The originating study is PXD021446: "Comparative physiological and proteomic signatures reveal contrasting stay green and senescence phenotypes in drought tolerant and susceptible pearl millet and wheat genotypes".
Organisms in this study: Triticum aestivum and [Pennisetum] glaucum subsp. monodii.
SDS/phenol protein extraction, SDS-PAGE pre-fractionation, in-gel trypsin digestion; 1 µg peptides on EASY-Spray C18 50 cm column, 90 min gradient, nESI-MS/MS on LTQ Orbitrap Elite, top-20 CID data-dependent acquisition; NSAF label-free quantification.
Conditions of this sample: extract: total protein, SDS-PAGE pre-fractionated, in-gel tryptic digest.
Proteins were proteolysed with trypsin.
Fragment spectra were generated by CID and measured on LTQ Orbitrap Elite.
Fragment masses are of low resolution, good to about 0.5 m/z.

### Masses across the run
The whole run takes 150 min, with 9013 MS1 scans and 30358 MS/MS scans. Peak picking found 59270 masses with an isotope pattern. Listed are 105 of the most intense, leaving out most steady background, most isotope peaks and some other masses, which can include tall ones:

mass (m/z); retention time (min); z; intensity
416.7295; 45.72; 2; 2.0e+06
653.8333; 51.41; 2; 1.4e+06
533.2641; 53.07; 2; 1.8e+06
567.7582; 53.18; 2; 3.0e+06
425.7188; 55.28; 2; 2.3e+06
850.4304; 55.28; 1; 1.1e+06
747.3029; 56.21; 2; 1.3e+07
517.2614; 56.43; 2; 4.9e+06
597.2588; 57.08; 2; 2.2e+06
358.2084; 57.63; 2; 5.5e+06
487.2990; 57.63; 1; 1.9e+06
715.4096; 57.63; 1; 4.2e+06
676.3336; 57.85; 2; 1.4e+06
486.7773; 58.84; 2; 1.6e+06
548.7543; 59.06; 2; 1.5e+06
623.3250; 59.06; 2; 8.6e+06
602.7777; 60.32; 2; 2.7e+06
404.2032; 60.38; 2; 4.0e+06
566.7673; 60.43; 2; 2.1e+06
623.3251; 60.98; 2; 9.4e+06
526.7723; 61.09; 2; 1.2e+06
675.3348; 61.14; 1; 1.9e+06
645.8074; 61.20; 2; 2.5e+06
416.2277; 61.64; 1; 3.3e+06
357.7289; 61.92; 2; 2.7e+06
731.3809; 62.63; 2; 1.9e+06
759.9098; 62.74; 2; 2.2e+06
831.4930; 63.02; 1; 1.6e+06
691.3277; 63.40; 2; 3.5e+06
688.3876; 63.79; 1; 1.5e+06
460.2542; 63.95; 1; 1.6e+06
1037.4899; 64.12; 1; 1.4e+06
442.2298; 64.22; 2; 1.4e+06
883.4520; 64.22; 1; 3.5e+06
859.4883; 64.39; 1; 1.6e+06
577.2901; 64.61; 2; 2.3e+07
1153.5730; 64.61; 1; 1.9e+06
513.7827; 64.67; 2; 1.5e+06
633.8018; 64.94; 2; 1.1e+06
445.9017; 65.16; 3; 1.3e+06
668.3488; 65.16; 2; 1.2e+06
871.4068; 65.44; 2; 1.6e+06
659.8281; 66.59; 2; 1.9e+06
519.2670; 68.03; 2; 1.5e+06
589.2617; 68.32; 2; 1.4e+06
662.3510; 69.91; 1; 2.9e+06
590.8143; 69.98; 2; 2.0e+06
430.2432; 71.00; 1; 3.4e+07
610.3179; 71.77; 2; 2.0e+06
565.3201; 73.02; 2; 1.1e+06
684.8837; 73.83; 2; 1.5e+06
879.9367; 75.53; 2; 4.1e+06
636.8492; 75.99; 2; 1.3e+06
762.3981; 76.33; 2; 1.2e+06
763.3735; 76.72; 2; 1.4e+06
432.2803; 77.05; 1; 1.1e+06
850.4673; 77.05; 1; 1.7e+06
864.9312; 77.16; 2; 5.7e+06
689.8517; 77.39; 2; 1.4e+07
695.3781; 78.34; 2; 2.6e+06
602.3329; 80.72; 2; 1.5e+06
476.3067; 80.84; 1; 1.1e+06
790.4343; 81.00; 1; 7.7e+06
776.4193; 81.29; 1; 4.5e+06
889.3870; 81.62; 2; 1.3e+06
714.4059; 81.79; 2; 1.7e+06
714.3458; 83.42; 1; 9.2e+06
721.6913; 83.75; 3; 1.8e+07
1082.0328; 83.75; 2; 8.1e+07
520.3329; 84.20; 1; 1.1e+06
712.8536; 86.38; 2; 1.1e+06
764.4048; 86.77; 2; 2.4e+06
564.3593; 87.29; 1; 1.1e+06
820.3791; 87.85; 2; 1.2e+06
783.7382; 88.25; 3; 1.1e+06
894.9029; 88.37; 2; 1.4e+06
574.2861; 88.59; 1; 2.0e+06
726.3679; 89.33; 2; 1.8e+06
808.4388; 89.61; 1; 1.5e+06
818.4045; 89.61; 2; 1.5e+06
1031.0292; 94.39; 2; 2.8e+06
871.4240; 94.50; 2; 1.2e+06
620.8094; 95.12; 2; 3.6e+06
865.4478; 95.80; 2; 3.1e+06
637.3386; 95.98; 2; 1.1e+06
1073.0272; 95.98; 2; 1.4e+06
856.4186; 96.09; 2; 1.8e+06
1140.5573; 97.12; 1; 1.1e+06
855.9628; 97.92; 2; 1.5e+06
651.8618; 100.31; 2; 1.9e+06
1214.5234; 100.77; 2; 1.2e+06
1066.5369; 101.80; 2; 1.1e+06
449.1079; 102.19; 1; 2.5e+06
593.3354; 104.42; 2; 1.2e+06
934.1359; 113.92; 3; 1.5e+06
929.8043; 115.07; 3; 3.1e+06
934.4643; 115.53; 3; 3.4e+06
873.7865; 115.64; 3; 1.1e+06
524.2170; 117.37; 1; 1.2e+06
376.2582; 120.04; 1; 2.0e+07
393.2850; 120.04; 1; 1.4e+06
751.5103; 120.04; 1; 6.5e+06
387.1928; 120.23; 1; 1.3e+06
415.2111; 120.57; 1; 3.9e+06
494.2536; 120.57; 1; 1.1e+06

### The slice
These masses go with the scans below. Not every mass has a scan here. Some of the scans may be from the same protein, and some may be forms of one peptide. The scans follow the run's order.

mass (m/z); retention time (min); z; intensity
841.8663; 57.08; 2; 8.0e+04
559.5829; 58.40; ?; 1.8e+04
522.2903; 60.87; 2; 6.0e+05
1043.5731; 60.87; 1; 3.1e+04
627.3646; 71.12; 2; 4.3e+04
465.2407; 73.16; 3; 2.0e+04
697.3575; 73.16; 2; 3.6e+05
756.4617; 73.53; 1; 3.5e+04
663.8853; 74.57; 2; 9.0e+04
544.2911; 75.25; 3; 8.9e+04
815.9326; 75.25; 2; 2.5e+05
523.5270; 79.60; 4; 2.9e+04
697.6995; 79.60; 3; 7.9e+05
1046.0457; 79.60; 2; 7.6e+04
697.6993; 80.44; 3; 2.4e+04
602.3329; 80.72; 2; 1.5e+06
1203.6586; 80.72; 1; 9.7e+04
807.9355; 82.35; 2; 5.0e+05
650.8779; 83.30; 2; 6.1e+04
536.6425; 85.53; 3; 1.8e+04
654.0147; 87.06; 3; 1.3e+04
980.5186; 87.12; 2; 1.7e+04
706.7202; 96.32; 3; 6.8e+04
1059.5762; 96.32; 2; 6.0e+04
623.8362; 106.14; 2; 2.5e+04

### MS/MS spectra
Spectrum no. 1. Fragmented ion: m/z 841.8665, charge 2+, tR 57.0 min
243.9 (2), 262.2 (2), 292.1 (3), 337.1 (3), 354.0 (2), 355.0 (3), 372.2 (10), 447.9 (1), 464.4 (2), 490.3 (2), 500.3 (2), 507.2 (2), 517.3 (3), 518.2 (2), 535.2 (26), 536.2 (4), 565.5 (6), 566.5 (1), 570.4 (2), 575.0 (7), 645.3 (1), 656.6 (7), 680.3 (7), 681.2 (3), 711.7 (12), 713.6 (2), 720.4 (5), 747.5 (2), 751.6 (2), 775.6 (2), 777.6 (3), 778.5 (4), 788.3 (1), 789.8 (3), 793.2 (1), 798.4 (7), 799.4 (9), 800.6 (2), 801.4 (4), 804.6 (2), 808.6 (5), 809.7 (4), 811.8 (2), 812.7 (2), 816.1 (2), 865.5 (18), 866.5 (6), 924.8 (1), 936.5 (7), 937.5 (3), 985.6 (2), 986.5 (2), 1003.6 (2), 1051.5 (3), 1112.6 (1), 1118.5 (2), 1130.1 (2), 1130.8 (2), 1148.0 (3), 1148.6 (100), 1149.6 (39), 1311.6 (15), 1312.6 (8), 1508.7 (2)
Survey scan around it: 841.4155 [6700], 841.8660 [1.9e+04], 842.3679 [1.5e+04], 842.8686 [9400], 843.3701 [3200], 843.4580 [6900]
Fragment assignments: 262.2 y2 +SR | 565.5 y5 +TTT | 680.3 y6 +D | 751.6 y7 +A | 865.5 y9 +GG | 936.5 y10 +A | 1051.5 y11 +D | 1148.6 y12 +P | 575.0 y12^2+ | 1311.6 y13 +Y | 656.6 y13^2+ | 720.4 y14^2+ +Q | 372.2 b3 +DQQ | 535.2 b4 +Y | 1118.5 b11 | 1508.7 b15 | 801.4 b7-NH3 | 711.7 y14-H2O^2+ or y14-NH3^2+ | 536.2 b4 M+1 | 566.5 y5 M+1 | 681.2 y6 M+1 | 866.5 y9 M+1 | 937.5 y10 M+1 | 1149.6 y12 M+1 | 1312.6 y13 M+1
Peptide candidates:
* DQQYPDAGGADTTTSR - 99%
Protein: Cysteine-rich transmembrane domain-containing protein (CFC21_110050, A0A9R1NDJ0, Triticum aestivum)

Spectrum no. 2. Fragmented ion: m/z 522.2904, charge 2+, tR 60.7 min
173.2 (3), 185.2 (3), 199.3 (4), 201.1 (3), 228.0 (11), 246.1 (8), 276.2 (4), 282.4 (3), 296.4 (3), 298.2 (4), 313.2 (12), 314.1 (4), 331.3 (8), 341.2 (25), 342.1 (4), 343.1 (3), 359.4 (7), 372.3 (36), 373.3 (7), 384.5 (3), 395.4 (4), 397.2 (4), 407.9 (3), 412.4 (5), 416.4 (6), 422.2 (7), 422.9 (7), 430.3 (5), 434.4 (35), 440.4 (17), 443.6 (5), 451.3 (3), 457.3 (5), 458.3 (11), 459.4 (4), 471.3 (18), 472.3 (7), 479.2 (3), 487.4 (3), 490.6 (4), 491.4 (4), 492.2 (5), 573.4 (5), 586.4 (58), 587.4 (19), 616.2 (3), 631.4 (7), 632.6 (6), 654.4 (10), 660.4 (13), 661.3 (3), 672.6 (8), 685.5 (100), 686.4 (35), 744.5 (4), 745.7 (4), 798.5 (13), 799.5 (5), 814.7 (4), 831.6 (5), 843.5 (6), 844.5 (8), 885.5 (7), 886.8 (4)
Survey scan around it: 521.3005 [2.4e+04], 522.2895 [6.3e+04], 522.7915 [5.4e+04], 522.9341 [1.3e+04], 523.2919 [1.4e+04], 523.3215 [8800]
Fragment assignments: 372.3 y4 | 471.3 y5 +V | 586.4 y6 +D | 685.5 y7 +V | 798.5 y8 +I | 885.5 y9 +S | 246.1 b3 +TGS | 458.3 b5 +IV | 573.4 b6 +D | 434.4 y9-H2O^2+ | 228.0 b3-H2O | 341.2 b4-H2O | 440.4 b5-H2O | 654.4 b7-H2O | 331.3 a4 | 430.3 a5 | 373.3 y4 M+1 | 459.4 b5 M+1 | 472.3 y5 M+1 | 587.4 y6 M+1 | 686.4 y7 M+1 | 799.5 y8 M+1
Peptide candidates:
* TGSIVDVPAGK - 99%
Protein: ATP synthase subunit alpha, mitochondrial (ATPA, P12862, Triticum aestivum)

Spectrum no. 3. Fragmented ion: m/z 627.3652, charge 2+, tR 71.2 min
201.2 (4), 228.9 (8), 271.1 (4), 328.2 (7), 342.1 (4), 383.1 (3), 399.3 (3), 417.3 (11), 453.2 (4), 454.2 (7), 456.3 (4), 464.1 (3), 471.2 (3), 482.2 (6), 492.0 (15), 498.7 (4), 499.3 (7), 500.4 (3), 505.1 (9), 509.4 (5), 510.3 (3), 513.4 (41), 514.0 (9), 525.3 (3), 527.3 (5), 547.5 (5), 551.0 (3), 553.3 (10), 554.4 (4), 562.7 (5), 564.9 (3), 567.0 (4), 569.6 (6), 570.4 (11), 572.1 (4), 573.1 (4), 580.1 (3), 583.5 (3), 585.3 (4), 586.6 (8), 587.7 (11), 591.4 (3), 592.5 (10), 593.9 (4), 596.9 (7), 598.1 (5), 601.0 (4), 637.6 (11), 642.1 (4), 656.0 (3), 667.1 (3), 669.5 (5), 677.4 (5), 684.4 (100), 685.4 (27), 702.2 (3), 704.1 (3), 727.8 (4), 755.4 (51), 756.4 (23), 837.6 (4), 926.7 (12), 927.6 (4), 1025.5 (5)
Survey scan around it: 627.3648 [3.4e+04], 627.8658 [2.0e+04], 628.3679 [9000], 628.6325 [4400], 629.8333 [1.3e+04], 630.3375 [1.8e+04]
Fragment assignments: 417.3 y3 +IER | 684.4 y6 +PGI | 755.4 y7 +A | 926.7 y8 +K[+43.0058] | 328.2 b3 +VEV | 499.3 b4 +K[+43.0058] | 570.4 b5 +A | 837.6 b8 +PGI | 399.3 y3-H2O | 482.2 b4-NH3 | 553.3 b5-NH3 | 201.2 a2 | 513.4 y9^2+ or y4-NH3 | 554.4 b5-NH3 M+1 | 685.4 y6 M+1 | 756.4 y7 M+1 | 927.6 y8 M+1
Peptide candidates:
* VEVK[+43.0058]APGIIER - 90%
Protein: ATP synthase subunit alpha, mitochondrial (ATPA, P12862, Triticum aestivum)

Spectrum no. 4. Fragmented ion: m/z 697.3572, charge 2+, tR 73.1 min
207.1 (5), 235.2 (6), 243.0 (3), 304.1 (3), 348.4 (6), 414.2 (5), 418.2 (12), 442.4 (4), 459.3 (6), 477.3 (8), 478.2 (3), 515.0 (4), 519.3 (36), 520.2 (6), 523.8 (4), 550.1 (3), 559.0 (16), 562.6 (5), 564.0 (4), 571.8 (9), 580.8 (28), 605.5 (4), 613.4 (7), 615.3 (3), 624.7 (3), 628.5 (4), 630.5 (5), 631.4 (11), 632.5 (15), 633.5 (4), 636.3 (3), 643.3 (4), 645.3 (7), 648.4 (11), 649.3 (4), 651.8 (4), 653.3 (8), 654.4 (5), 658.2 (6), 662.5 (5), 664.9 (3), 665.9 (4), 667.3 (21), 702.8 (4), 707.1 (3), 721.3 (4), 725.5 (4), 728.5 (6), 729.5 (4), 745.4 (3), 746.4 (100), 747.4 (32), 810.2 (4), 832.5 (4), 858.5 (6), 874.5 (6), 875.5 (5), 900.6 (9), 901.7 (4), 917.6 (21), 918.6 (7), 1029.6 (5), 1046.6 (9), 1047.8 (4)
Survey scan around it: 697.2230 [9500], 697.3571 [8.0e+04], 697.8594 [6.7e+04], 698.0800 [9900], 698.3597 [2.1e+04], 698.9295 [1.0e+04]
Fragment assignments: 304.1 y2 +ER | 418.2 y3 +N | 519.3 y4 +T | 632.5 y5 +L | 746.4 y7 +GG | 917.6 y8 +K[+43.0058] | 1046.6 y9 +E | 523.8 y9^2+ | 580.8 y10^2+ +L | 235.2 b2 +SF | 348.4 b3 +L | 477.3 b4 +E | 648.4 b5 +K[+43.0058] | 875.5 b8 +GGL | 615.3 y5-NH3 | 728.5 y7-H2O | 900.6 y8-NH3 | 1029.6 y9-NH3 | 631.4 b5-NH3 | 745.4 b7-NH3 | 858.5 b8-NH3 | 207.1 a2 | 478.2 b4 M+1 | 520.2 y4 M+1 | 633.5 y5 M+1 | 649.3 b5 M+1 | 747.4 y7 M+1 | 901.7 y8-NH3 M+1 | 918.6 y8 M+1
Peptide candidates:
* SFLEK[+43.0058]GGLTNER - 90%
Protein: ATP synthase subunit alpha, mitochondrial (ATPA, P12862, Triticum aestivum)

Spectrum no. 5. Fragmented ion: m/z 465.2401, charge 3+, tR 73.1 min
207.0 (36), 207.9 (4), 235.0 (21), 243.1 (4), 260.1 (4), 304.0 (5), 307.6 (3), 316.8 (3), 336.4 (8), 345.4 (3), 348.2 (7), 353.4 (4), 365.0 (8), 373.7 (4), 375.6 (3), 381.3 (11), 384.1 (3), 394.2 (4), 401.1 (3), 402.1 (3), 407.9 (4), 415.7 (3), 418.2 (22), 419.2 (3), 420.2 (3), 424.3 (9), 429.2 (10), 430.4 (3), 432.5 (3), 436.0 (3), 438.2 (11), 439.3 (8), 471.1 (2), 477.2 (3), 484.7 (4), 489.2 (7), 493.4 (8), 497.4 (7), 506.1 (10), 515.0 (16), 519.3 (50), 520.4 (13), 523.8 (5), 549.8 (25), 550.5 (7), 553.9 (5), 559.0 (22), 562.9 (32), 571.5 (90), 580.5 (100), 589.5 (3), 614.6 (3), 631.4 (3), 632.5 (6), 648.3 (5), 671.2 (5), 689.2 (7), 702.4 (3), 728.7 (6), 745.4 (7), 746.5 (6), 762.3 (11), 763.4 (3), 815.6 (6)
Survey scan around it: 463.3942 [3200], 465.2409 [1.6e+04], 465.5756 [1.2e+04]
The same neutral mass as scan 4, in a different charge state and at about the same time. Recurring here: scan 4's b3, b4, b5, y2, y3, y4, y9^2+ and y10^2+.
Fragment assignments: 304.0 y2 +ER | 418.2 y3 +N | 519.3 y4 +T | 689.2 y6 +GL | 523.8 y9^2+ +EK[+43.0058]G | 580.5 y10^2+ +L | 235.0 b2 +SF | 348.2 b3 +L | 477.2 b4 +E | 648.3 b5 +K[+43.0058] | 762.3 b7 +GG | 438.2 b8^2+ +L | 401.1 y3-NH3 | 336.4 y6-H2O^2+ | 515.0 y9-H2O^2+ | 571.5 y10-H2O^2+ | 429.2 b8-H2O^2+ | 207.0 a2 | 419.2 y3 M+1 | 520.4 y4 M+1 | 763.4 b7 M+1
Peptide candidates:
* SFLEK[+43.0058]GGLTNER - 90%
Protein: ATP synthase subunit alpha, mitochondrial (ATPA, P12862, Triticum aestivum)

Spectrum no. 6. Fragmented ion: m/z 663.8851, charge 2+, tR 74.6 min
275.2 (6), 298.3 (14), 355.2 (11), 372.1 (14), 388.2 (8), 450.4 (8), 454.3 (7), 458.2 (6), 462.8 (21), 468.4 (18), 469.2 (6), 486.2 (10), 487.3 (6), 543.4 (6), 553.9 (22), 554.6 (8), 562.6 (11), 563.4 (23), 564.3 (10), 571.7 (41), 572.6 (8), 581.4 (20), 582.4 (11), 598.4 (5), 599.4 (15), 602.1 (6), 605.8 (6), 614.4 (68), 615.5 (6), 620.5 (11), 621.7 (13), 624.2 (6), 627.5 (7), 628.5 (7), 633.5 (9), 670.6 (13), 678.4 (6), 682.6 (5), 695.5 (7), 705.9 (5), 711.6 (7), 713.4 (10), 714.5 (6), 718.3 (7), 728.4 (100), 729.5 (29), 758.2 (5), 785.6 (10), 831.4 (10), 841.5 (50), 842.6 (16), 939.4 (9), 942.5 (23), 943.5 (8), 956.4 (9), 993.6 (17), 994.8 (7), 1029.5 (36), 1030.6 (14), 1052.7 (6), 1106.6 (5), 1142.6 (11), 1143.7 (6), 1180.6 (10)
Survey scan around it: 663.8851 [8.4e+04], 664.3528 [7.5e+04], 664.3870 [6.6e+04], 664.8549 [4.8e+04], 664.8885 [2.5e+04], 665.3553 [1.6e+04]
Fragment assignments: 275.2 y2 +QK | 388.2 y3 +L | 614.4 y5 +PE | 728.4 y6 +N | 841.5 y7 +I | 942.5 y8 +T | 1029.5 y9 +S | 1142.6 y10 +L | 571.7 y10^2+ | 628.5 y11^2+ +I | 298.3 b3 +AIL | 486.2 b5 +ST | 599.4 b6 +I | 713.4 b7 +N | 939.4 b9 +PE | 1052.7 b10 +L | 1180.6 b11 +Q | 462.8 y8-H2O^2+ | 468.4 b5-H2O | 581.4 b6-H2O | 695.5 b7-H2O | 458.2 a5 | 469.2 b5-H2O M+1 | 615.5 y5 M+1 | 714.5 b7 M+1 | 729.5 y6 M+1 | 842.6 y7 M+1 | 943.5 y8 M+1 | 1030.6 y9 M+1 | 1143.7 y10 M+1
Peptide candidates:
* AILSTINPELQK - 99%
Protein: ATP synthase subunit alpha, mitochondrial (ATPA, P12862, Triticum aestivum)

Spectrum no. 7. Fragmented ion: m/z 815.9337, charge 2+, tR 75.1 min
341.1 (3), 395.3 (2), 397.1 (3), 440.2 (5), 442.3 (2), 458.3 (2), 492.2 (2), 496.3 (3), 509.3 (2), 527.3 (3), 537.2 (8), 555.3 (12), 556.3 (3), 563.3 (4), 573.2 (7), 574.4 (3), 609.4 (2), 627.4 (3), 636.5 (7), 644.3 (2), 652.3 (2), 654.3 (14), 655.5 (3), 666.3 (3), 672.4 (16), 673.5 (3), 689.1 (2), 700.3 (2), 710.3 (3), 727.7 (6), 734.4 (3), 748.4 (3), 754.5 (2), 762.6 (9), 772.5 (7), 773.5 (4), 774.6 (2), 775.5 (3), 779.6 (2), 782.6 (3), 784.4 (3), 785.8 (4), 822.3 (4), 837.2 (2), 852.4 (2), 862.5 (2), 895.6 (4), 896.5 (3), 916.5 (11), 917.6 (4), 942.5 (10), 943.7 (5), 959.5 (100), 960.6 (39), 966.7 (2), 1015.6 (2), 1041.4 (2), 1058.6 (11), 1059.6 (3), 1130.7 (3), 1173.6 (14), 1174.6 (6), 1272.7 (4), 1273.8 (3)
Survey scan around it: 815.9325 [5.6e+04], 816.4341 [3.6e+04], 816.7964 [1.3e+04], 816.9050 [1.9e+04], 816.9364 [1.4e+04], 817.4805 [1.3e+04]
Compared with scan 2, the neutral mass is about 587.29 Da heavier. Shared peaks include that scan's b5. Shifted by that mass: scan 2's y4 to 959.5 (y9 here), y5 to 1058.6 (y10 here), y6 to 1173.6 (y11 here), y7 to 1272.7 (y12 here).
Fragment assignments: 492.2 y4 | 563.3 y5 +A | 734.4 y6 +K[+43.0058] | 862.5 y8 +AG | 959.5 y9 +P | 1058.6 y10 +V | 1173.6 y11 +D | 1272.7 y12 +V | 458.3 b5 | 672.4 b7 +DV | 942.5 y9-NH3 | 341.1 b4-H2O | 440.2 b5-H2O | 555.3 b6-H2O | 654.3 b7-H2O | 655.5 b7-H2O M+1 | 673.5 b7 M+1 | 943.7 y9-NH3 M+1 | 960.6 y9 M+1 | 1059.6 y10 M+1 | 1174.6 y11 M+1 | 1273.8 y12 M+1
Peptide candidates:
* TGSIVDVPAGK[+43.0058]AM[+15.9949]LGR - 90%
Protein: ATP synthase subunit alpha, mitochondrial (ATPA, P12862, Triticum aestivum)

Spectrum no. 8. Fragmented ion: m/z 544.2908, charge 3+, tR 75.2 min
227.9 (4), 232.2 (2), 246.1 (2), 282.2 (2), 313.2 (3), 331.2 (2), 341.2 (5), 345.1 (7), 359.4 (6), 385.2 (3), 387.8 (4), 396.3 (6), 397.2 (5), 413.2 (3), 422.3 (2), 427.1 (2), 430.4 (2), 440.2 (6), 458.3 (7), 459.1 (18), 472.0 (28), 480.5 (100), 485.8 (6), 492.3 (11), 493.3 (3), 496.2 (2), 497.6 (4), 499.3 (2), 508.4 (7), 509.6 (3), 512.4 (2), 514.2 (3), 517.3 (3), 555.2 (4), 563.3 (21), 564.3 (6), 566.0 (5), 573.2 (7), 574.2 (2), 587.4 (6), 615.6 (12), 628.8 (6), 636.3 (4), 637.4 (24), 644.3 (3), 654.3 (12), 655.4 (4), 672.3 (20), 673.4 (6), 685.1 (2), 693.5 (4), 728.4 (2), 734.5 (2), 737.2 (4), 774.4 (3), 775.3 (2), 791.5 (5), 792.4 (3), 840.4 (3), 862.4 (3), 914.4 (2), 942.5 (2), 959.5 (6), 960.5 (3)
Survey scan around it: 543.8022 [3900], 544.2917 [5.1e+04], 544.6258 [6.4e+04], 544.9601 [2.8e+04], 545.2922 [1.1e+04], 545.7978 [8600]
The same neutral mass as scan 7, at another charge and at about the same time. Shared peaks include that scan's b5, b7, y4, y5, y6 and y9.
Fragment assignments: 232.2 y2 +GR | 345.1 y3 +L | 492.3 y4 +M[+15.9949] | 563.3 y5 +A | 734.5 y6 +K[+43.0058] | 791.5 y7 +G | 959.5 y9 +PA | 480.5 y9^2+ | 587.4 y11^2+ +DV | 693.5 y13^2+ +IV | 246.1 b3 +TGS | 458.3 b5 +IV | 573.2 b6 +D | 672.3 b7 +V | 840.4 b9 +PA | 774.4 y7-NH3 | 472.0 y9-NH3^2+ | 341.2 b4-H2O | 654.3 b7-H2O | 493.3 y4 M+1 | 564.3 y5 M+1 | 574.2 b6 M+1 | 655.4 b7-H2O M+1 | 673.4 b7 M+1 | 775.3 y7-NH3 M+1 | 792.4 y7 M+1 | 960.5 y9 M+1
Peptide candidates:
* TGSIVDVPAGK[+43.0058]AM[+15.9949]LGR - 90%
Protein: ATP synthase subunit alpha, mitochondrial (ATPA, P12862, Triticum aestivum)

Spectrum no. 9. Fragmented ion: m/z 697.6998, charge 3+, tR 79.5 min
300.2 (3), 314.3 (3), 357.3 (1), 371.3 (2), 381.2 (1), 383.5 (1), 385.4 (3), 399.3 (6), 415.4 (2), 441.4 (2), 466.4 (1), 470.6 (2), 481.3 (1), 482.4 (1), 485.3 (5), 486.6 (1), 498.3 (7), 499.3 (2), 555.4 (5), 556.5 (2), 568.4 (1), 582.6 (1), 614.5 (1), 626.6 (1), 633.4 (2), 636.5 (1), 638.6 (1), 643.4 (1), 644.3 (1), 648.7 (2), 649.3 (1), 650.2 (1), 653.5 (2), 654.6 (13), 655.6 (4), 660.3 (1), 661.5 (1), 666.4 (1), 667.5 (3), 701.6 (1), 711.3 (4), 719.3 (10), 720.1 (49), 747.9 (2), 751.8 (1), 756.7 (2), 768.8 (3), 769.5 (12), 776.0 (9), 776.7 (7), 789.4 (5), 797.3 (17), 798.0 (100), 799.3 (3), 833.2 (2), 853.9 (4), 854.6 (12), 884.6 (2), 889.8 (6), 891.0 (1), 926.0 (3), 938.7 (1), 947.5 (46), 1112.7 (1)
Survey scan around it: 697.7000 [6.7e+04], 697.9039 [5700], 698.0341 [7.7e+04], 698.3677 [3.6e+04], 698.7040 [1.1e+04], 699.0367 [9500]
Fragment assignments: 441.4 y3 +HER | 719.3 y13^2+ | 797.3 y15^2+ +GV | 889.8 y17^2+ +AL | 314.3 b3 +VVD | 385.4 b4 +A | 498.3 b5 +L | 555.4 b6 +G | 654.6 b7 +V | 499.3 b5 M+1 | 556.5 b6 M+1 | 655.6 b7 M+1
Peptide candidates:
* VVDALGVPIDGK[+43.0058]GALSDHER - 85%
* none of these - 15%
Protein: ATP synthase subunit alpha, mitochondrial (ATPA, P12862, Triticum aestivum)

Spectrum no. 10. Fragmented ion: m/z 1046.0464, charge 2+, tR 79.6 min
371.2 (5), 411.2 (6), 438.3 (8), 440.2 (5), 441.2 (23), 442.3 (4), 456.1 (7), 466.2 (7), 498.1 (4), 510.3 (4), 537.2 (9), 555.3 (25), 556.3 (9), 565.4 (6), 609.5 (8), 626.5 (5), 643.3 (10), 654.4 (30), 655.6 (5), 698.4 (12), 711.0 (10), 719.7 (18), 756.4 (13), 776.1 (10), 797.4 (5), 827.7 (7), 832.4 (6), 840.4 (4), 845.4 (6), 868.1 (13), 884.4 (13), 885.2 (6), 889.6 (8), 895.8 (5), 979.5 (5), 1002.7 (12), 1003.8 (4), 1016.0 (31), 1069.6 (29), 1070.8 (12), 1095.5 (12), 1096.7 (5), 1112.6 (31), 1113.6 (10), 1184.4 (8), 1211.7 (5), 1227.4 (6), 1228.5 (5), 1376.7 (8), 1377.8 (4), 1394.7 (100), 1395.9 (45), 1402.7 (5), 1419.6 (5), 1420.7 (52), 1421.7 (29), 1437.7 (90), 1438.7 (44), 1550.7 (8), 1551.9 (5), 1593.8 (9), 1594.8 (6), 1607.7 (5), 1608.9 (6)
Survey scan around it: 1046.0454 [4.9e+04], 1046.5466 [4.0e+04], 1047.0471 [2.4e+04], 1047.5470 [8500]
Same neutral mass as scan 9, in a different charge state and at about the same time. Recurring here: scan 9's b6, b7, y3, y13^2+, y15^2+ and y17^2+.
Fragment assignments: 441.2 y3 +HER | 556.3 y4 +D | 643.3 y5 +S | 756.4 y6 +L | 884.4 y8 +GA | 1112.6 y10 +GK[+43.0058] | 1437.7 y13 +PID | 719.7 y13^2+ | 1593.8 y15 +GV | 797.4 y15^2+ | 889.6 y17^2+ +AL | 555.3 b6 | 654.4 b7 +V | 979.5 b10 +PID | 1095.5 y10-NH3 | 1419.6 y13-H2O | 1420.7 y13-NH3 | 537.2 b6-H2O | 626.5 a7 | 442.3 y3 M+1 | 655.6 b7 M+1 | 885.2 y8 M+1 | 1113.6 y10 M+1 | 1421.7 y13-NH3 M+1 | 1438.7 y13 M+1 | 1594.8 y15 M+1
Peptide candidates:
* VVDALGVPIDGK[+43.0058]GALSDHER - 85%
* none of these - 15%
Protein: ATP synthase subunit alpha, mitochondrial (ATPA, P12862, Triticum aestivum)

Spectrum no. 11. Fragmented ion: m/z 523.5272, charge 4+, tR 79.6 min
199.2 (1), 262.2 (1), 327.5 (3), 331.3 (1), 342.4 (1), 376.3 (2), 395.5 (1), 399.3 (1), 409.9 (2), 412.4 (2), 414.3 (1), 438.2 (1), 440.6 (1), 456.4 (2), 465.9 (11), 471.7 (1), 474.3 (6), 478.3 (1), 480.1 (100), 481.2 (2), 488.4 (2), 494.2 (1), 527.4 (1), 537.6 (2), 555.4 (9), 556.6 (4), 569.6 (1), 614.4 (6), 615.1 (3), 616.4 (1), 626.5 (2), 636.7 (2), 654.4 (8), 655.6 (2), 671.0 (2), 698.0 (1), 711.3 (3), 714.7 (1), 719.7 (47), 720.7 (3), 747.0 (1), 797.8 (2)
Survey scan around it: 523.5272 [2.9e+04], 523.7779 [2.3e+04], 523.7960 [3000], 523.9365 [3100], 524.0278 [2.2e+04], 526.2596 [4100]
Fragment assignments: 614.4 y11^2+ | 671.0 y12^2+ +I | 719.7 y13^2+ +P | 480.1 y13^3+ | 555.4 b6 | 654.4 b7 +V | 556.6 b6 M+1 | 655.6 b7 M+1
Peptide candidates:
* VVDALGVPIDGK[+43.0058]GALSDHER - 35%
* none of these - 65%
Protein: ATP synthase subunit alpha, mitochondrial (ATPA, P12862, Triticum aestivum), if the peptide is right

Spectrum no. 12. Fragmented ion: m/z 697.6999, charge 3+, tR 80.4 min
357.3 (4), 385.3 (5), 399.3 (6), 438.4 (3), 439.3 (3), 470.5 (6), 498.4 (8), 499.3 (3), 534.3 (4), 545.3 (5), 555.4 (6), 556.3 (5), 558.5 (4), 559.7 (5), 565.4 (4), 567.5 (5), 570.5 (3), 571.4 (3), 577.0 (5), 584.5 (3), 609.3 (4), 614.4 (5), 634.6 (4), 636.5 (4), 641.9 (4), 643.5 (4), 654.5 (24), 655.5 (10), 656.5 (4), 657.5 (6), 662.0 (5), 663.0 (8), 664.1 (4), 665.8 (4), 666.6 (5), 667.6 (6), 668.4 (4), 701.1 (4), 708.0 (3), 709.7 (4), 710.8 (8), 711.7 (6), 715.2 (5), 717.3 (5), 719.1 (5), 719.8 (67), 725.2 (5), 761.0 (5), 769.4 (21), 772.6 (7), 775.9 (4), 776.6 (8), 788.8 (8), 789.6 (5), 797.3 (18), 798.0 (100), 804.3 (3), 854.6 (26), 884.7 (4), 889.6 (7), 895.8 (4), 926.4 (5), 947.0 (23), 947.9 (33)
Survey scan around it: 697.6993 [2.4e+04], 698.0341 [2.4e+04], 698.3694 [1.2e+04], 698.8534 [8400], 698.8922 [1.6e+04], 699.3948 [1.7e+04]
The same precursor as scan 9. Shared peaks include that scan's b4, b5, b6, b7, y13^2+ and y15^2+.
Fragment assignments: 643.5 y5 | 719.8 y13^2+ | 797.3 y15^2+ +GV | 947.0 y18^2+ +DAL | 385.3 b4 | 498.4 b5 +L | 555.4 b6 +G | 654.5 b7 +V | 710.8 y13-H2O^2+ or y13-NH3^2+ | 788.8 y15-H2O^2+ or y15-NH3^2+ | 499.3 b5 M+1 | 655.5 b7 M+1
Peptide candidates:
* VVDALGVPIDGK[+43.0058]GALSDHER - 85%
* none of these - 15%
Protein: ATP synthase subunit alpha, mitochondrial (ATPA, P12862, Triticum aestivum)

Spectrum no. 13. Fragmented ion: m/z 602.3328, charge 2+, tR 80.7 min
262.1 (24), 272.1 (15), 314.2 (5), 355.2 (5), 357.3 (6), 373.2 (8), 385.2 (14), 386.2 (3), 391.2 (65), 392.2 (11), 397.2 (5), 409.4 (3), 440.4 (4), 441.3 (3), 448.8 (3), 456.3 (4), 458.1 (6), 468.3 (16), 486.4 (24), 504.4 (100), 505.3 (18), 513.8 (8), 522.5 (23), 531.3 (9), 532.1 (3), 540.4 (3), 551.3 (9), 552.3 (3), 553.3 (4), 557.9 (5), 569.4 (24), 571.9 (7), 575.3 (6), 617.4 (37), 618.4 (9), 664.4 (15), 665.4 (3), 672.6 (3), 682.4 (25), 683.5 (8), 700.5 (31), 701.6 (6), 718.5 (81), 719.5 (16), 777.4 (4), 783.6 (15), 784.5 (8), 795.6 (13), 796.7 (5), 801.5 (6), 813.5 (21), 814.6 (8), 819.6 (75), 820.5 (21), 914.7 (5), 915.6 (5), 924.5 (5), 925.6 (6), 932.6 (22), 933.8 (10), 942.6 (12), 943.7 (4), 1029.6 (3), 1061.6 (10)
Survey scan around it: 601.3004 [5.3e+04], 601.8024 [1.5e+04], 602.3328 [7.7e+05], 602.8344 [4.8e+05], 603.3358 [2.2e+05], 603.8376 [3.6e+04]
Fragment assignments: 262.1 y2 +SR | 391.2 y3 +E | 504.4 y4 +L | 617.4 y5 +L | 718.5 y6 +T | 819.6 y7 +T | 932.6 y8 +L | 1061.6 y9 +E | 531.3 y9^2+ | 272.1 b3 +AAE | 385.2 b4 +L | 486.4 b5 +T | 700.5 b7 +TL | 813.5 b8 +L | 942.6 b9 +E | 1029.6 b10 +S | 373.2 y3-H2O | 801.5 y7-H2O | 522.5 y9-H2O^2+ | 468.3 b5-H2O | 569.4 b6-H2O | 682.4 b7-H2O | 795.6 b8-H2O | 924.5 b9-H2O | 357.3 a4 | 386.2 b4 M+1 | 392.2 y3 M+1 | 505.3 y4 M+1 | 618.4 y5 M+1 | 683.5 b7-H2O M+1 | 701.6 b7 M+1 | 719.5 y6 M+1 | 796.7 b8-H2O M+1 | 814.6 b8 M+1 | 820.5 y7 M+1 | 933.8 y8 M+1 | 943.7 b9 M+1
Peptide candidates:
* AAELTTLLESR - 99%
Protein: ATP synthase subunit alpha, mitochondrial (ATPA, P12862, Triticum aestivum)

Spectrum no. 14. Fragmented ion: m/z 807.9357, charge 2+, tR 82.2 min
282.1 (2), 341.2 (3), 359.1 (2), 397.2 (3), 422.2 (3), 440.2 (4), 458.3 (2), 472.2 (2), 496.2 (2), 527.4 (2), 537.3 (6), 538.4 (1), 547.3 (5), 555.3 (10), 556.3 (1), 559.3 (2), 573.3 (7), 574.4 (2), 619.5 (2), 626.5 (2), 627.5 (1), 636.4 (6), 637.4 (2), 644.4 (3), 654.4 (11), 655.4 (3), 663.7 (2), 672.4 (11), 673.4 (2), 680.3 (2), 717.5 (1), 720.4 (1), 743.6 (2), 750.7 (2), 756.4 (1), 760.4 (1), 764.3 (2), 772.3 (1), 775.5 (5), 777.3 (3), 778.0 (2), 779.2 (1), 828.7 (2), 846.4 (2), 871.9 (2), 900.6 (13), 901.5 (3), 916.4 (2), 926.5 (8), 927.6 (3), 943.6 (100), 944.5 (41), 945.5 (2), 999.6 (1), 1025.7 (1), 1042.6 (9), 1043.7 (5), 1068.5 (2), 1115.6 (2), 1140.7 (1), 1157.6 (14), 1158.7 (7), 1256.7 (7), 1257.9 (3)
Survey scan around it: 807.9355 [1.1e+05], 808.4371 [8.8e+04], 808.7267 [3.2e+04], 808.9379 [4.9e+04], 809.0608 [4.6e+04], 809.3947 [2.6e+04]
Fragment assignments: 547.3 y5 | 775.5 y7 +GK[+43.0058] | 846.4 y8 +A | 943.6 y9 +P | 1042.6 y10 +V | 1157.6 y11 +D | 1256.7 y12 +V | 573.3 b6 | 672.4 b7 +V | 1068.5 b11 | 926.5 y9-NH3 | 341.2 b4-H2O | 440.2 b5-H2O | 555.3 b6-H2O | 654.4 b7-H2O | 644.4 a7 | 556.3 b6-H2O M+1 | 574.4 b6 M+1 | 655.4 b7-H2O M+1 | 673.4 b7 M+1 | 927.6 y9-NH3 M+1 | 944.5 y9 M+1 | 1043.7 y10 M+1 | 1158.7 y11 M+1
Peptide candidates:
* TGSIVDVPAGK[+43.0058]AMLGR - 40%
* none of these - 60%
Protein: ATP synthase subunit alpha, mitochondrial (ATPA, P12862, Triticum aestivum), if the peptide is right

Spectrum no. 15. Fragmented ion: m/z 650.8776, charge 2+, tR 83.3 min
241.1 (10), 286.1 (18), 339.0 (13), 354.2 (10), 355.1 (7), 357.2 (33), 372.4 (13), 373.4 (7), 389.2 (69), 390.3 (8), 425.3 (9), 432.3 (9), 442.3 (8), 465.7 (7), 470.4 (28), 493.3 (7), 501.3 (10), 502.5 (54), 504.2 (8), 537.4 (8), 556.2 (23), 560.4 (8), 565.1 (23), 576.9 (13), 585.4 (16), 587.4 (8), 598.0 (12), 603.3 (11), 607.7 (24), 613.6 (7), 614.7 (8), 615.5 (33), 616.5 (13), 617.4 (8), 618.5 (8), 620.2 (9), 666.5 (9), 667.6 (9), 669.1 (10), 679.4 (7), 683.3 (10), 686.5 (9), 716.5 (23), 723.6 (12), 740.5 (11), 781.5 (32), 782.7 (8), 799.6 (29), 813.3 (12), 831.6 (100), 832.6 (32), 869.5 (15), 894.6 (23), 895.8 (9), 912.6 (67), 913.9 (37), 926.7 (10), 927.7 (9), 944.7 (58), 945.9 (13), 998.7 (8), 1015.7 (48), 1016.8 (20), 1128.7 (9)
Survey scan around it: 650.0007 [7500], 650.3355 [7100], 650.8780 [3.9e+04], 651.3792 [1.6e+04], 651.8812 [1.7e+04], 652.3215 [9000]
Fragment assignments: 389.2 y3 +NQK | 502.5 y4 +L | 615.5 y5 +I | 716.5 y6 +T | 831.6 y7 +D | 944.7 y8 +I | 1015.7 y9 +A | 1128.7 y10 +I | 565.1 y10^2+ | 357.2 b4 | 470.4 b5 +I | 585.4 b6 +D | 686.5 b7 +T | 799.6 b8 +I | 912.6 b9 +L | 372.4 y3-NH3 | 926.7 y8-H2O | 781.5 b8-H2O | 894.6 b9-H2O | 442.3 a5 | 390.3 y3 M+1 | 616.5 y5 M+1 | 782.7 b8-H2O M+1 | 832.6 y7 M+1 | 1016.8 y9 M+1
Peptide candidates:
* TAIAIDTILNQK - 99%
Protein: ATP synthase subunit alpha, mitochondrial (ATPA, P12862, Triticum aestivum)

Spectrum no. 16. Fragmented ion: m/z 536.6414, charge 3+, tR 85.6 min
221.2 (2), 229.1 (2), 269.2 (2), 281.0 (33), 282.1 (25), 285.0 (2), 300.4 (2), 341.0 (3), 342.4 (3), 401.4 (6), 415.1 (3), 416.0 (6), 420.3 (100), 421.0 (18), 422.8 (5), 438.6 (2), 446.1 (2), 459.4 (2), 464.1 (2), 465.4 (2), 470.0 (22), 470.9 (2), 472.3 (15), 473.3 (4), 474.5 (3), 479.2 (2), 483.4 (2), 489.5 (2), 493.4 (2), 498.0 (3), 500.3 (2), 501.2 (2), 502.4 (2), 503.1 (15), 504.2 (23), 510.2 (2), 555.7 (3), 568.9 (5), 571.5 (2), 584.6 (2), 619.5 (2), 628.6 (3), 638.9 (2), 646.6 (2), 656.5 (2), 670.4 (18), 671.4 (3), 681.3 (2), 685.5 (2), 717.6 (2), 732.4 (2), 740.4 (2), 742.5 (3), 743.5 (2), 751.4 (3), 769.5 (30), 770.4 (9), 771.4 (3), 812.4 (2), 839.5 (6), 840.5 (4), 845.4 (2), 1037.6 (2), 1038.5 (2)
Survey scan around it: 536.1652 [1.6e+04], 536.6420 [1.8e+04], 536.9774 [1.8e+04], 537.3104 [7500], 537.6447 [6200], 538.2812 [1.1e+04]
Fragment assignments: 839.5 y8 | 420.3 y8^2+ | 281.0 y8^3+ | 470.0 y9^2+ +V | 670.4 b6 | 769.5 b7 +V | 421.0 b8^2+ +A | 671.4 b6 M+1 | 770.4 b7 M+1
Peptide candidates:
* MLPRTAVAAPRAPEK - 80%
* none of these - 20%
Protein: Zinc finger GRF-type domain-containing protein (CFC21_018037, A0A9R1J3I1, Triticum aestivum), if the peptide is right

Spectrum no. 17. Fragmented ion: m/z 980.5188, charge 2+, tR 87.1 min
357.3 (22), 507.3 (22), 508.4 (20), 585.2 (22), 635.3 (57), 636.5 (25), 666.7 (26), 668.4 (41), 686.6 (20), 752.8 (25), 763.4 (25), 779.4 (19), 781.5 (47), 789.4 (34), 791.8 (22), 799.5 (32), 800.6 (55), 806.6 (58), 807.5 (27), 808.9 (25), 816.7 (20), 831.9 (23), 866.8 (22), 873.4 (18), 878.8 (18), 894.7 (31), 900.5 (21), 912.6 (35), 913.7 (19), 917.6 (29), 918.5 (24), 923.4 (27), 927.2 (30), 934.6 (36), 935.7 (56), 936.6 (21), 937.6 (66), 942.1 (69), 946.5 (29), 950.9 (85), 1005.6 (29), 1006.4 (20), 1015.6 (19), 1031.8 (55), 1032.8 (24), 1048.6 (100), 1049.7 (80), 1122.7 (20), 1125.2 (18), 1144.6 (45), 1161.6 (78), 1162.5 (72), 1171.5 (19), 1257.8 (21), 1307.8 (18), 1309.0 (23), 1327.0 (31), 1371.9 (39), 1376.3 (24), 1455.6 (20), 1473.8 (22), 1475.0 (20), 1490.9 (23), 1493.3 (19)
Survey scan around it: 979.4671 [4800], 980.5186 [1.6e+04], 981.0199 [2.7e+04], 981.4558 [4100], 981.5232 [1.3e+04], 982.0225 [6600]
Compared with scan 15, this peptide measures about 659.28 Da heavier. Recurring here: scan 15's b4, b6, b7, b8 and b9. Moved by the same mass, divided by the ion's charge: scan 15's y3 to 1048.6 (y8 here), y4 to 1161.6 (y9 here), y7 to 1490.9 (y12 here), y10^2+ to 894.7 (y15^2+ here).
Fragment assignments: 507.3 y4 | 635.3 y5 +Q | 806.6 y6 +K[+43.0058] | 934.6 y7 +Q | 1048.6 y8 +N | 1161.6 y9 +L | 1490.9 y12 +DTI | 894.7 y15^2+ +IAI | 357.3 b4 | 585.2 b6 +ID | 686.6 b7 +T | 799.5 b8 +I | 912.6 b9 +L | 1473.8 y12-NH3 | 668.4 b7-H2O | 781.5 b8-H2O | 1307.8 b12-H2O | 636.5 y5 M+1 | 807.5 y6 M+1 | 913.7 b9 M+1 | 1049.7 y8 M+1 | 1162.5 y9 M+1
Peptide candidates:
* TAIAIDTILNQK[+43.0058]QMNSR - 90%
Protein: ATP synthase subunit alpha, mitochondrial (ATPA, P12862, Triticum aestivum)

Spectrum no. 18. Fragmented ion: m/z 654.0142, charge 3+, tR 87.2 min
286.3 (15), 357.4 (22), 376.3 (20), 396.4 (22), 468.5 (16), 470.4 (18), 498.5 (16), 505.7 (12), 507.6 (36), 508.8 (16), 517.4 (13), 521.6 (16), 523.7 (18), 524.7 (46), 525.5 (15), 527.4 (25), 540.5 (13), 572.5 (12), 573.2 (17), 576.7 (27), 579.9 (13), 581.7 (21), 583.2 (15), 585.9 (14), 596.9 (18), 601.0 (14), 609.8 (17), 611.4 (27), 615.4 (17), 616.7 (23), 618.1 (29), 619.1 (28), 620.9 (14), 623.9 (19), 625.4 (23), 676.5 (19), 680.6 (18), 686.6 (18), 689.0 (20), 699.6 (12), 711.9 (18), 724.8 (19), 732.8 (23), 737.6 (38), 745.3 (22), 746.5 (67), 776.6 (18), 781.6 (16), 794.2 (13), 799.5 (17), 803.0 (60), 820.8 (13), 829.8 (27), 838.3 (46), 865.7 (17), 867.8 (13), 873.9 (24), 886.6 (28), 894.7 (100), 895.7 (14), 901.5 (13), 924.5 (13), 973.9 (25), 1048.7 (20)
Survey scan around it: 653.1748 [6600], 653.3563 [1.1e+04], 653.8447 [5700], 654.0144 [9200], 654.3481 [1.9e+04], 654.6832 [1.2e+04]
Same neutral mass as scan 17, at another charge and at about the same time. Recurring here: that scan's b4, b7, b8, y4, y8 and y15^2+.
Fragment assignments: 376.3 y3 +NSR | 507.6 y4 +M | 1048.7 y8 | 524.7 y8^2+ | 581.7 y9^2+ +L | 838.3 y14^2+ | 894.7 y15^2+ +I | 286.3 b3 +TAI | 357.4 b4 +A | 470.4 b5 +I | 686.6 b7 +DT | 799.5 b8 +I
Peptide candidates:
* TAIAIDTILNQK[+43.0058]QMNSR - 60%
* none of these - 40%
Protein: ATP synthase subunit alpha, mitochondrial (ATPA, P12862, Triticum aestivum), if the peptide is right

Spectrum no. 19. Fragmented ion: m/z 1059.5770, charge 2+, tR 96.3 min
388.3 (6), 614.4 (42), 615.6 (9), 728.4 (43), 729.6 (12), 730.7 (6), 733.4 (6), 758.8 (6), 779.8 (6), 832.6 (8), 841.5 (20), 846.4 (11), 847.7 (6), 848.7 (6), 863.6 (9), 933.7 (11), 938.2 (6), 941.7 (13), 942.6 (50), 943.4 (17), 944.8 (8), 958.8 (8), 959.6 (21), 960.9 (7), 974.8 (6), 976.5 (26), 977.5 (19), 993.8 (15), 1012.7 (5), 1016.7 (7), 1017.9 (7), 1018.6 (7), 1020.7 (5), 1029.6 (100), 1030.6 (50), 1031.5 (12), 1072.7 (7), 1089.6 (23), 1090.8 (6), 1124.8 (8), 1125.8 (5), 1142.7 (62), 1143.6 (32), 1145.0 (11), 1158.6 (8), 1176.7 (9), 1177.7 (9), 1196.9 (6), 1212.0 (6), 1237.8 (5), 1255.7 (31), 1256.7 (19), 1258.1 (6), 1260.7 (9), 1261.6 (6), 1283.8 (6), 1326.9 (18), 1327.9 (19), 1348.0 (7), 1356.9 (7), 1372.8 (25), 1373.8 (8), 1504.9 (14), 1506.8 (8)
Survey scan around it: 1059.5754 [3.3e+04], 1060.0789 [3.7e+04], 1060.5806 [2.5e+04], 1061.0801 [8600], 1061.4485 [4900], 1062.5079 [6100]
Relative to scan 6, the neutral mass is about 791.38 Da heavier. Recurring here: that scan's y3, y5, y6, y7, y8, y9 and y10. Moved by the same mass: that scan's b3 to 1089.6 (b9 here), b7 to 1504.9 (b13 here).
Fragment assignments: 388.3 y3 +LQK | 614.4 y5 +PE | 728.4 y6 +N | 841.5 y7 +I | 942.6 y8 +T | 1029.6 y9 +S | 1142.7 y10 +L | 1255.7 y11 +I | 1326.9 y12 +A | 863.6 b7 | 976.5 b8 +I | 1089.6 b9 +L | 1176.7 b10 +S | 1504.9 b13 +TIN | 1012.7 y9-NH3 | 1124.8 y10-H2O | 1237.8 y11-H2O | 846.4 b7-NH3 | 1072.7 b9-NH3 | 1158.6 b10-H2O | 1260.7 b11-NH3 | 1372.8 b12-H2O | 959.6 b8-NH3 or y16^2+ | 615.6 y5 M+1 | 729.6 y6 M+1 | 943.4 y8 M+1 | 977.5 b8 M+1 | 1030.6 y9 M+1 | 1090.8 b9 M+1 | 1125.8 y10-H2O M+1 | 1143.6 y10 M+1 | 1256.7 y11 M+1 | 1261.6 b11-NH3 M+1 | 1327.9 y12 M+1 | 1373.8 b12-H2O M+1
Peptide candidates:
* ISQYEK[+43.0058]AILSTINPELQK - 90%
Protein: ATP synthase subunit alpha, mitochondrial (ATPA, P12862, Triticum aestivum)

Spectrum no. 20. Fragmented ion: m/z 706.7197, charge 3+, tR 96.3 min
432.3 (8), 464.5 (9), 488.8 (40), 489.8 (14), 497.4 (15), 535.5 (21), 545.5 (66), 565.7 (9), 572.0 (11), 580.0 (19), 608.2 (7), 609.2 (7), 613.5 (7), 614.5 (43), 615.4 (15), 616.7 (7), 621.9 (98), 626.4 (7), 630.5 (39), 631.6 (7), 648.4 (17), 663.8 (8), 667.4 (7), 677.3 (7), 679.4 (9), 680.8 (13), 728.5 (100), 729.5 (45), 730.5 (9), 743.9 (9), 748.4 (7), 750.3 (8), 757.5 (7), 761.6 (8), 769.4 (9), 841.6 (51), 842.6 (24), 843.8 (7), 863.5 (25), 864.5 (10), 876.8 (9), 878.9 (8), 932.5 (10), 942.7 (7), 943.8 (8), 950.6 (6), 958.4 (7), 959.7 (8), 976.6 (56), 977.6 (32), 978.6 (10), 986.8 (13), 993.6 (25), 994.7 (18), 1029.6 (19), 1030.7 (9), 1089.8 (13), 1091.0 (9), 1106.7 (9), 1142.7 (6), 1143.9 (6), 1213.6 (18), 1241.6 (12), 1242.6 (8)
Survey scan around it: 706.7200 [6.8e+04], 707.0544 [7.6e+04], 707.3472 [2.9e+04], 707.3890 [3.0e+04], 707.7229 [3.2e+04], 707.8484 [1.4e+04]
The same neutral mass as scan 19, at another charge and at about the same time. Shared peaks include scan 19's b8, b9, y5, y6, y7, y8, y9 and y10.
Fragment assignments: 614.5 y5 | 728.5 y6 +N | 841.6 y7 +I | 942.7 y8 +T | 1029.6 y9 +S | 1142.7 y10 +L | 572.0 y10^2+ | 863.5 b7 | 432.3 b7^2+ | 976.6 b8 +I | 488.8 b8^2+ | 1089.8 b9 +L | 545.5 b9^2+ | 986.8 b17^2+ | 950.6 y16-H2O^2+ | 580.0 b10-H2O^2+ | 630.5 b11-H2O^2+ | 615.4 y5 M+1 | 729.5 y6 M+1 | 842.6 y7 M+1 | 864.5 b7 M+1 | 977.6 b8 M+1 | 1030.7 y9 M+1
Peptide candidates:
* ISQYEK[+43.0058]AILSTINPELQK - 80%
* [+43.0058]-ISQYEKAILSTINPELQK - 5%
* none of these - 15%
Protein: ATP synthase subunit alpha, mitochondrial (ATPA, P12862, Triticum aestivum)

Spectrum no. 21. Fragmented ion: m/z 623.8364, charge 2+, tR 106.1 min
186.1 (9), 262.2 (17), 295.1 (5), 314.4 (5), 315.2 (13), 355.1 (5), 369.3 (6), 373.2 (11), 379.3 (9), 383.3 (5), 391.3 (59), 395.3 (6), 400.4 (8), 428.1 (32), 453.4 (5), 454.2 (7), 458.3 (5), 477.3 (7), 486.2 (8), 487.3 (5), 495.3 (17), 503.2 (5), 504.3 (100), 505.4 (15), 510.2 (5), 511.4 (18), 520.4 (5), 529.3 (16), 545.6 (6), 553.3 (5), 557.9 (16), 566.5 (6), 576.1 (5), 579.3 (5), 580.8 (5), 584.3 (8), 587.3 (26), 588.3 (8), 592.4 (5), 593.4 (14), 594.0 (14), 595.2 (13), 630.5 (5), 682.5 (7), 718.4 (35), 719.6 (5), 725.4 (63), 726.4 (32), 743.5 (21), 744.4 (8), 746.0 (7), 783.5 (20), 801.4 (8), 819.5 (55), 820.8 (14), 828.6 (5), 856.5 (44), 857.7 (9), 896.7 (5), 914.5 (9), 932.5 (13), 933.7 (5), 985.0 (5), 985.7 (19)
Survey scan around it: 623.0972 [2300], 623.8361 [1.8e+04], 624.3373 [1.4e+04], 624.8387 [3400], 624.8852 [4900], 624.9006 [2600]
Against scan 13, the neutral mass is about 43.01 Da heavier. Recurring here: scan 13's y2, y3, y4, y6, y7 and y8. Shifted by that mass: scan 13's b3 to 315.2, b4 to 428.1, b5 to 529.3, b7 to 743.5, b8 to 856.5.
Fragment assignments: 262.2 y2 +SR | 391.3 y3 +E | 504.3 y4 +L | 718.4 y6 +TL | 819.5 y7 +T | 932.5 y8 +L | 186.1 b2 +[+43.0058]-AA | 315.2 b3 +E | 428.1 b4 +L | 529.3 b5 +T | 630.5 b6 +T | 743.5 b7 +L | 856.5 b8 +L | 985.7 b9 +E | 373.2 y3-H2O | 914.5 y8-H2O | 557.9 y10-H2O^2+ | 725.4 b7-H2O | 505.4 y4 M+1 | 719.6 y6 M+1 | 726.4 b7-H2O M+1 | 744.4 b7 M+1 | 933.7 y8 M+1
Peptide candidates:
* [+43.0058]-AAELTTLLESR - 90%
Protein: ATP synthase subunit alpha, mitochondrial (ATPA, P12862, Triticum aestivum)

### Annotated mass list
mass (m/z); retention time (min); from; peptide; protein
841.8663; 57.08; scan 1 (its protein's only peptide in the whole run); DQQYPDAGGADTTTSR; Cysteine-rich transmembrane domain-containing protein (A0A9R1NDJ0) (rests on one peptide)
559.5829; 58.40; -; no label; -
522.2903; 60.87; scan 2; TGSIVDVPAGK; ATPA
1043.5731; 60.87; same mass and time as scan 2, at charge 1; TGSIVDVPAGK; ATPA
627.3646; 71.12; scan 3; VEVK[+43.0058]APGIIER; ATPA
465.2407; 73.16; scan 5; SFLEK[+43.0058]GGLTNER; ATPA
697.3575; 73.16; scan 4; SFLEK[+43.0058]GGLTNER; ATPA
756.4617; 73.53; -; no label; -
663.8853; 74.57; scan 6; AILSTINPELQK; ATPA
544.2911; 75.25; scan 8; TGSIVDVPAGK[+43.0058]AM[+15.9949]LGR; ATPA
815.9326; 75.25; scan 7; TGSIVDVPAGK[+43.0058]AM[+15.9949]LGR; ATPA
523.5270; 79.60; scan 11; VVDALGVPIDGK[+43.0058]GALSDHER (only a guess); ATPA, if the peptide is right
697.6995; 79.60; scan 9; VVDALGVPIDGK[+43.0058]GALSDHER; ATPA
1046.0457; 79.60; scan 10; VVDALGVPIDGK[+43.0058]GALSDHER; ATPA
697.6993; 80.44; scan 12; VVDALGVPIDGK[+43.0058]GALSDHER; ATPA
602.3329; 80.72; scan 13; AAELTTLLESR; ATPA
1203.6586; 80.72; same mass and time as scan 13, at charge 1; AAELTTLLESR; ATPA
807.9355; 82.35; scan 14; TGSIVDVPAGK[+43.0058]AMLGR (only a guess); ATPA, if the peptide is right
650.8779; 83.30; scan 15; TAIAIDTILNQK; ATPA
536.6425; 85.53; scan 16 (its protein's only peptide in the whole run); MLPRTAVAAPRAPEK (uncertain); Zinc finger GRF-type domain-containing protein (A0A9R1J3I1), if the peptide is right (rests on one peptide)
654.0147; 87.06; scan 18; TAIAIDTILNQK[+43.0058]QMNSR (uncertain); ATPA, if the peptide is right
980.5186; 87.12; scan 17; TAIAIDTILNQK[+43.0058]QMNSR; ATPA
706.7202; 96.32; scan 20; ISQYEK[+43.0058]AILSTINPELQK (site uncertain); ATPA
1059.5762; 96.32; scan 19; ISQYEK[+43.0058]AILSTINPELQK; ATPA
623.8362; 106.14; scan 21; [+43.0058]-AAELTTLLESR; ATPA

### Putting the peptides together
- Scans 2, 3, 4, 5, 6, 7, 8, 9, 10, 12, 13, 15, 17, 19, 20 and 21: 10 peptides of ATP synthase subunit alpha, mitochondrial (ATPA, P12862, Triticum aestivum). These scans cover residues 7-17, 93-128, 131-141, 178-194 and 464-493 of its 509 residues. Scans 11, 14 and 18 may belong here too.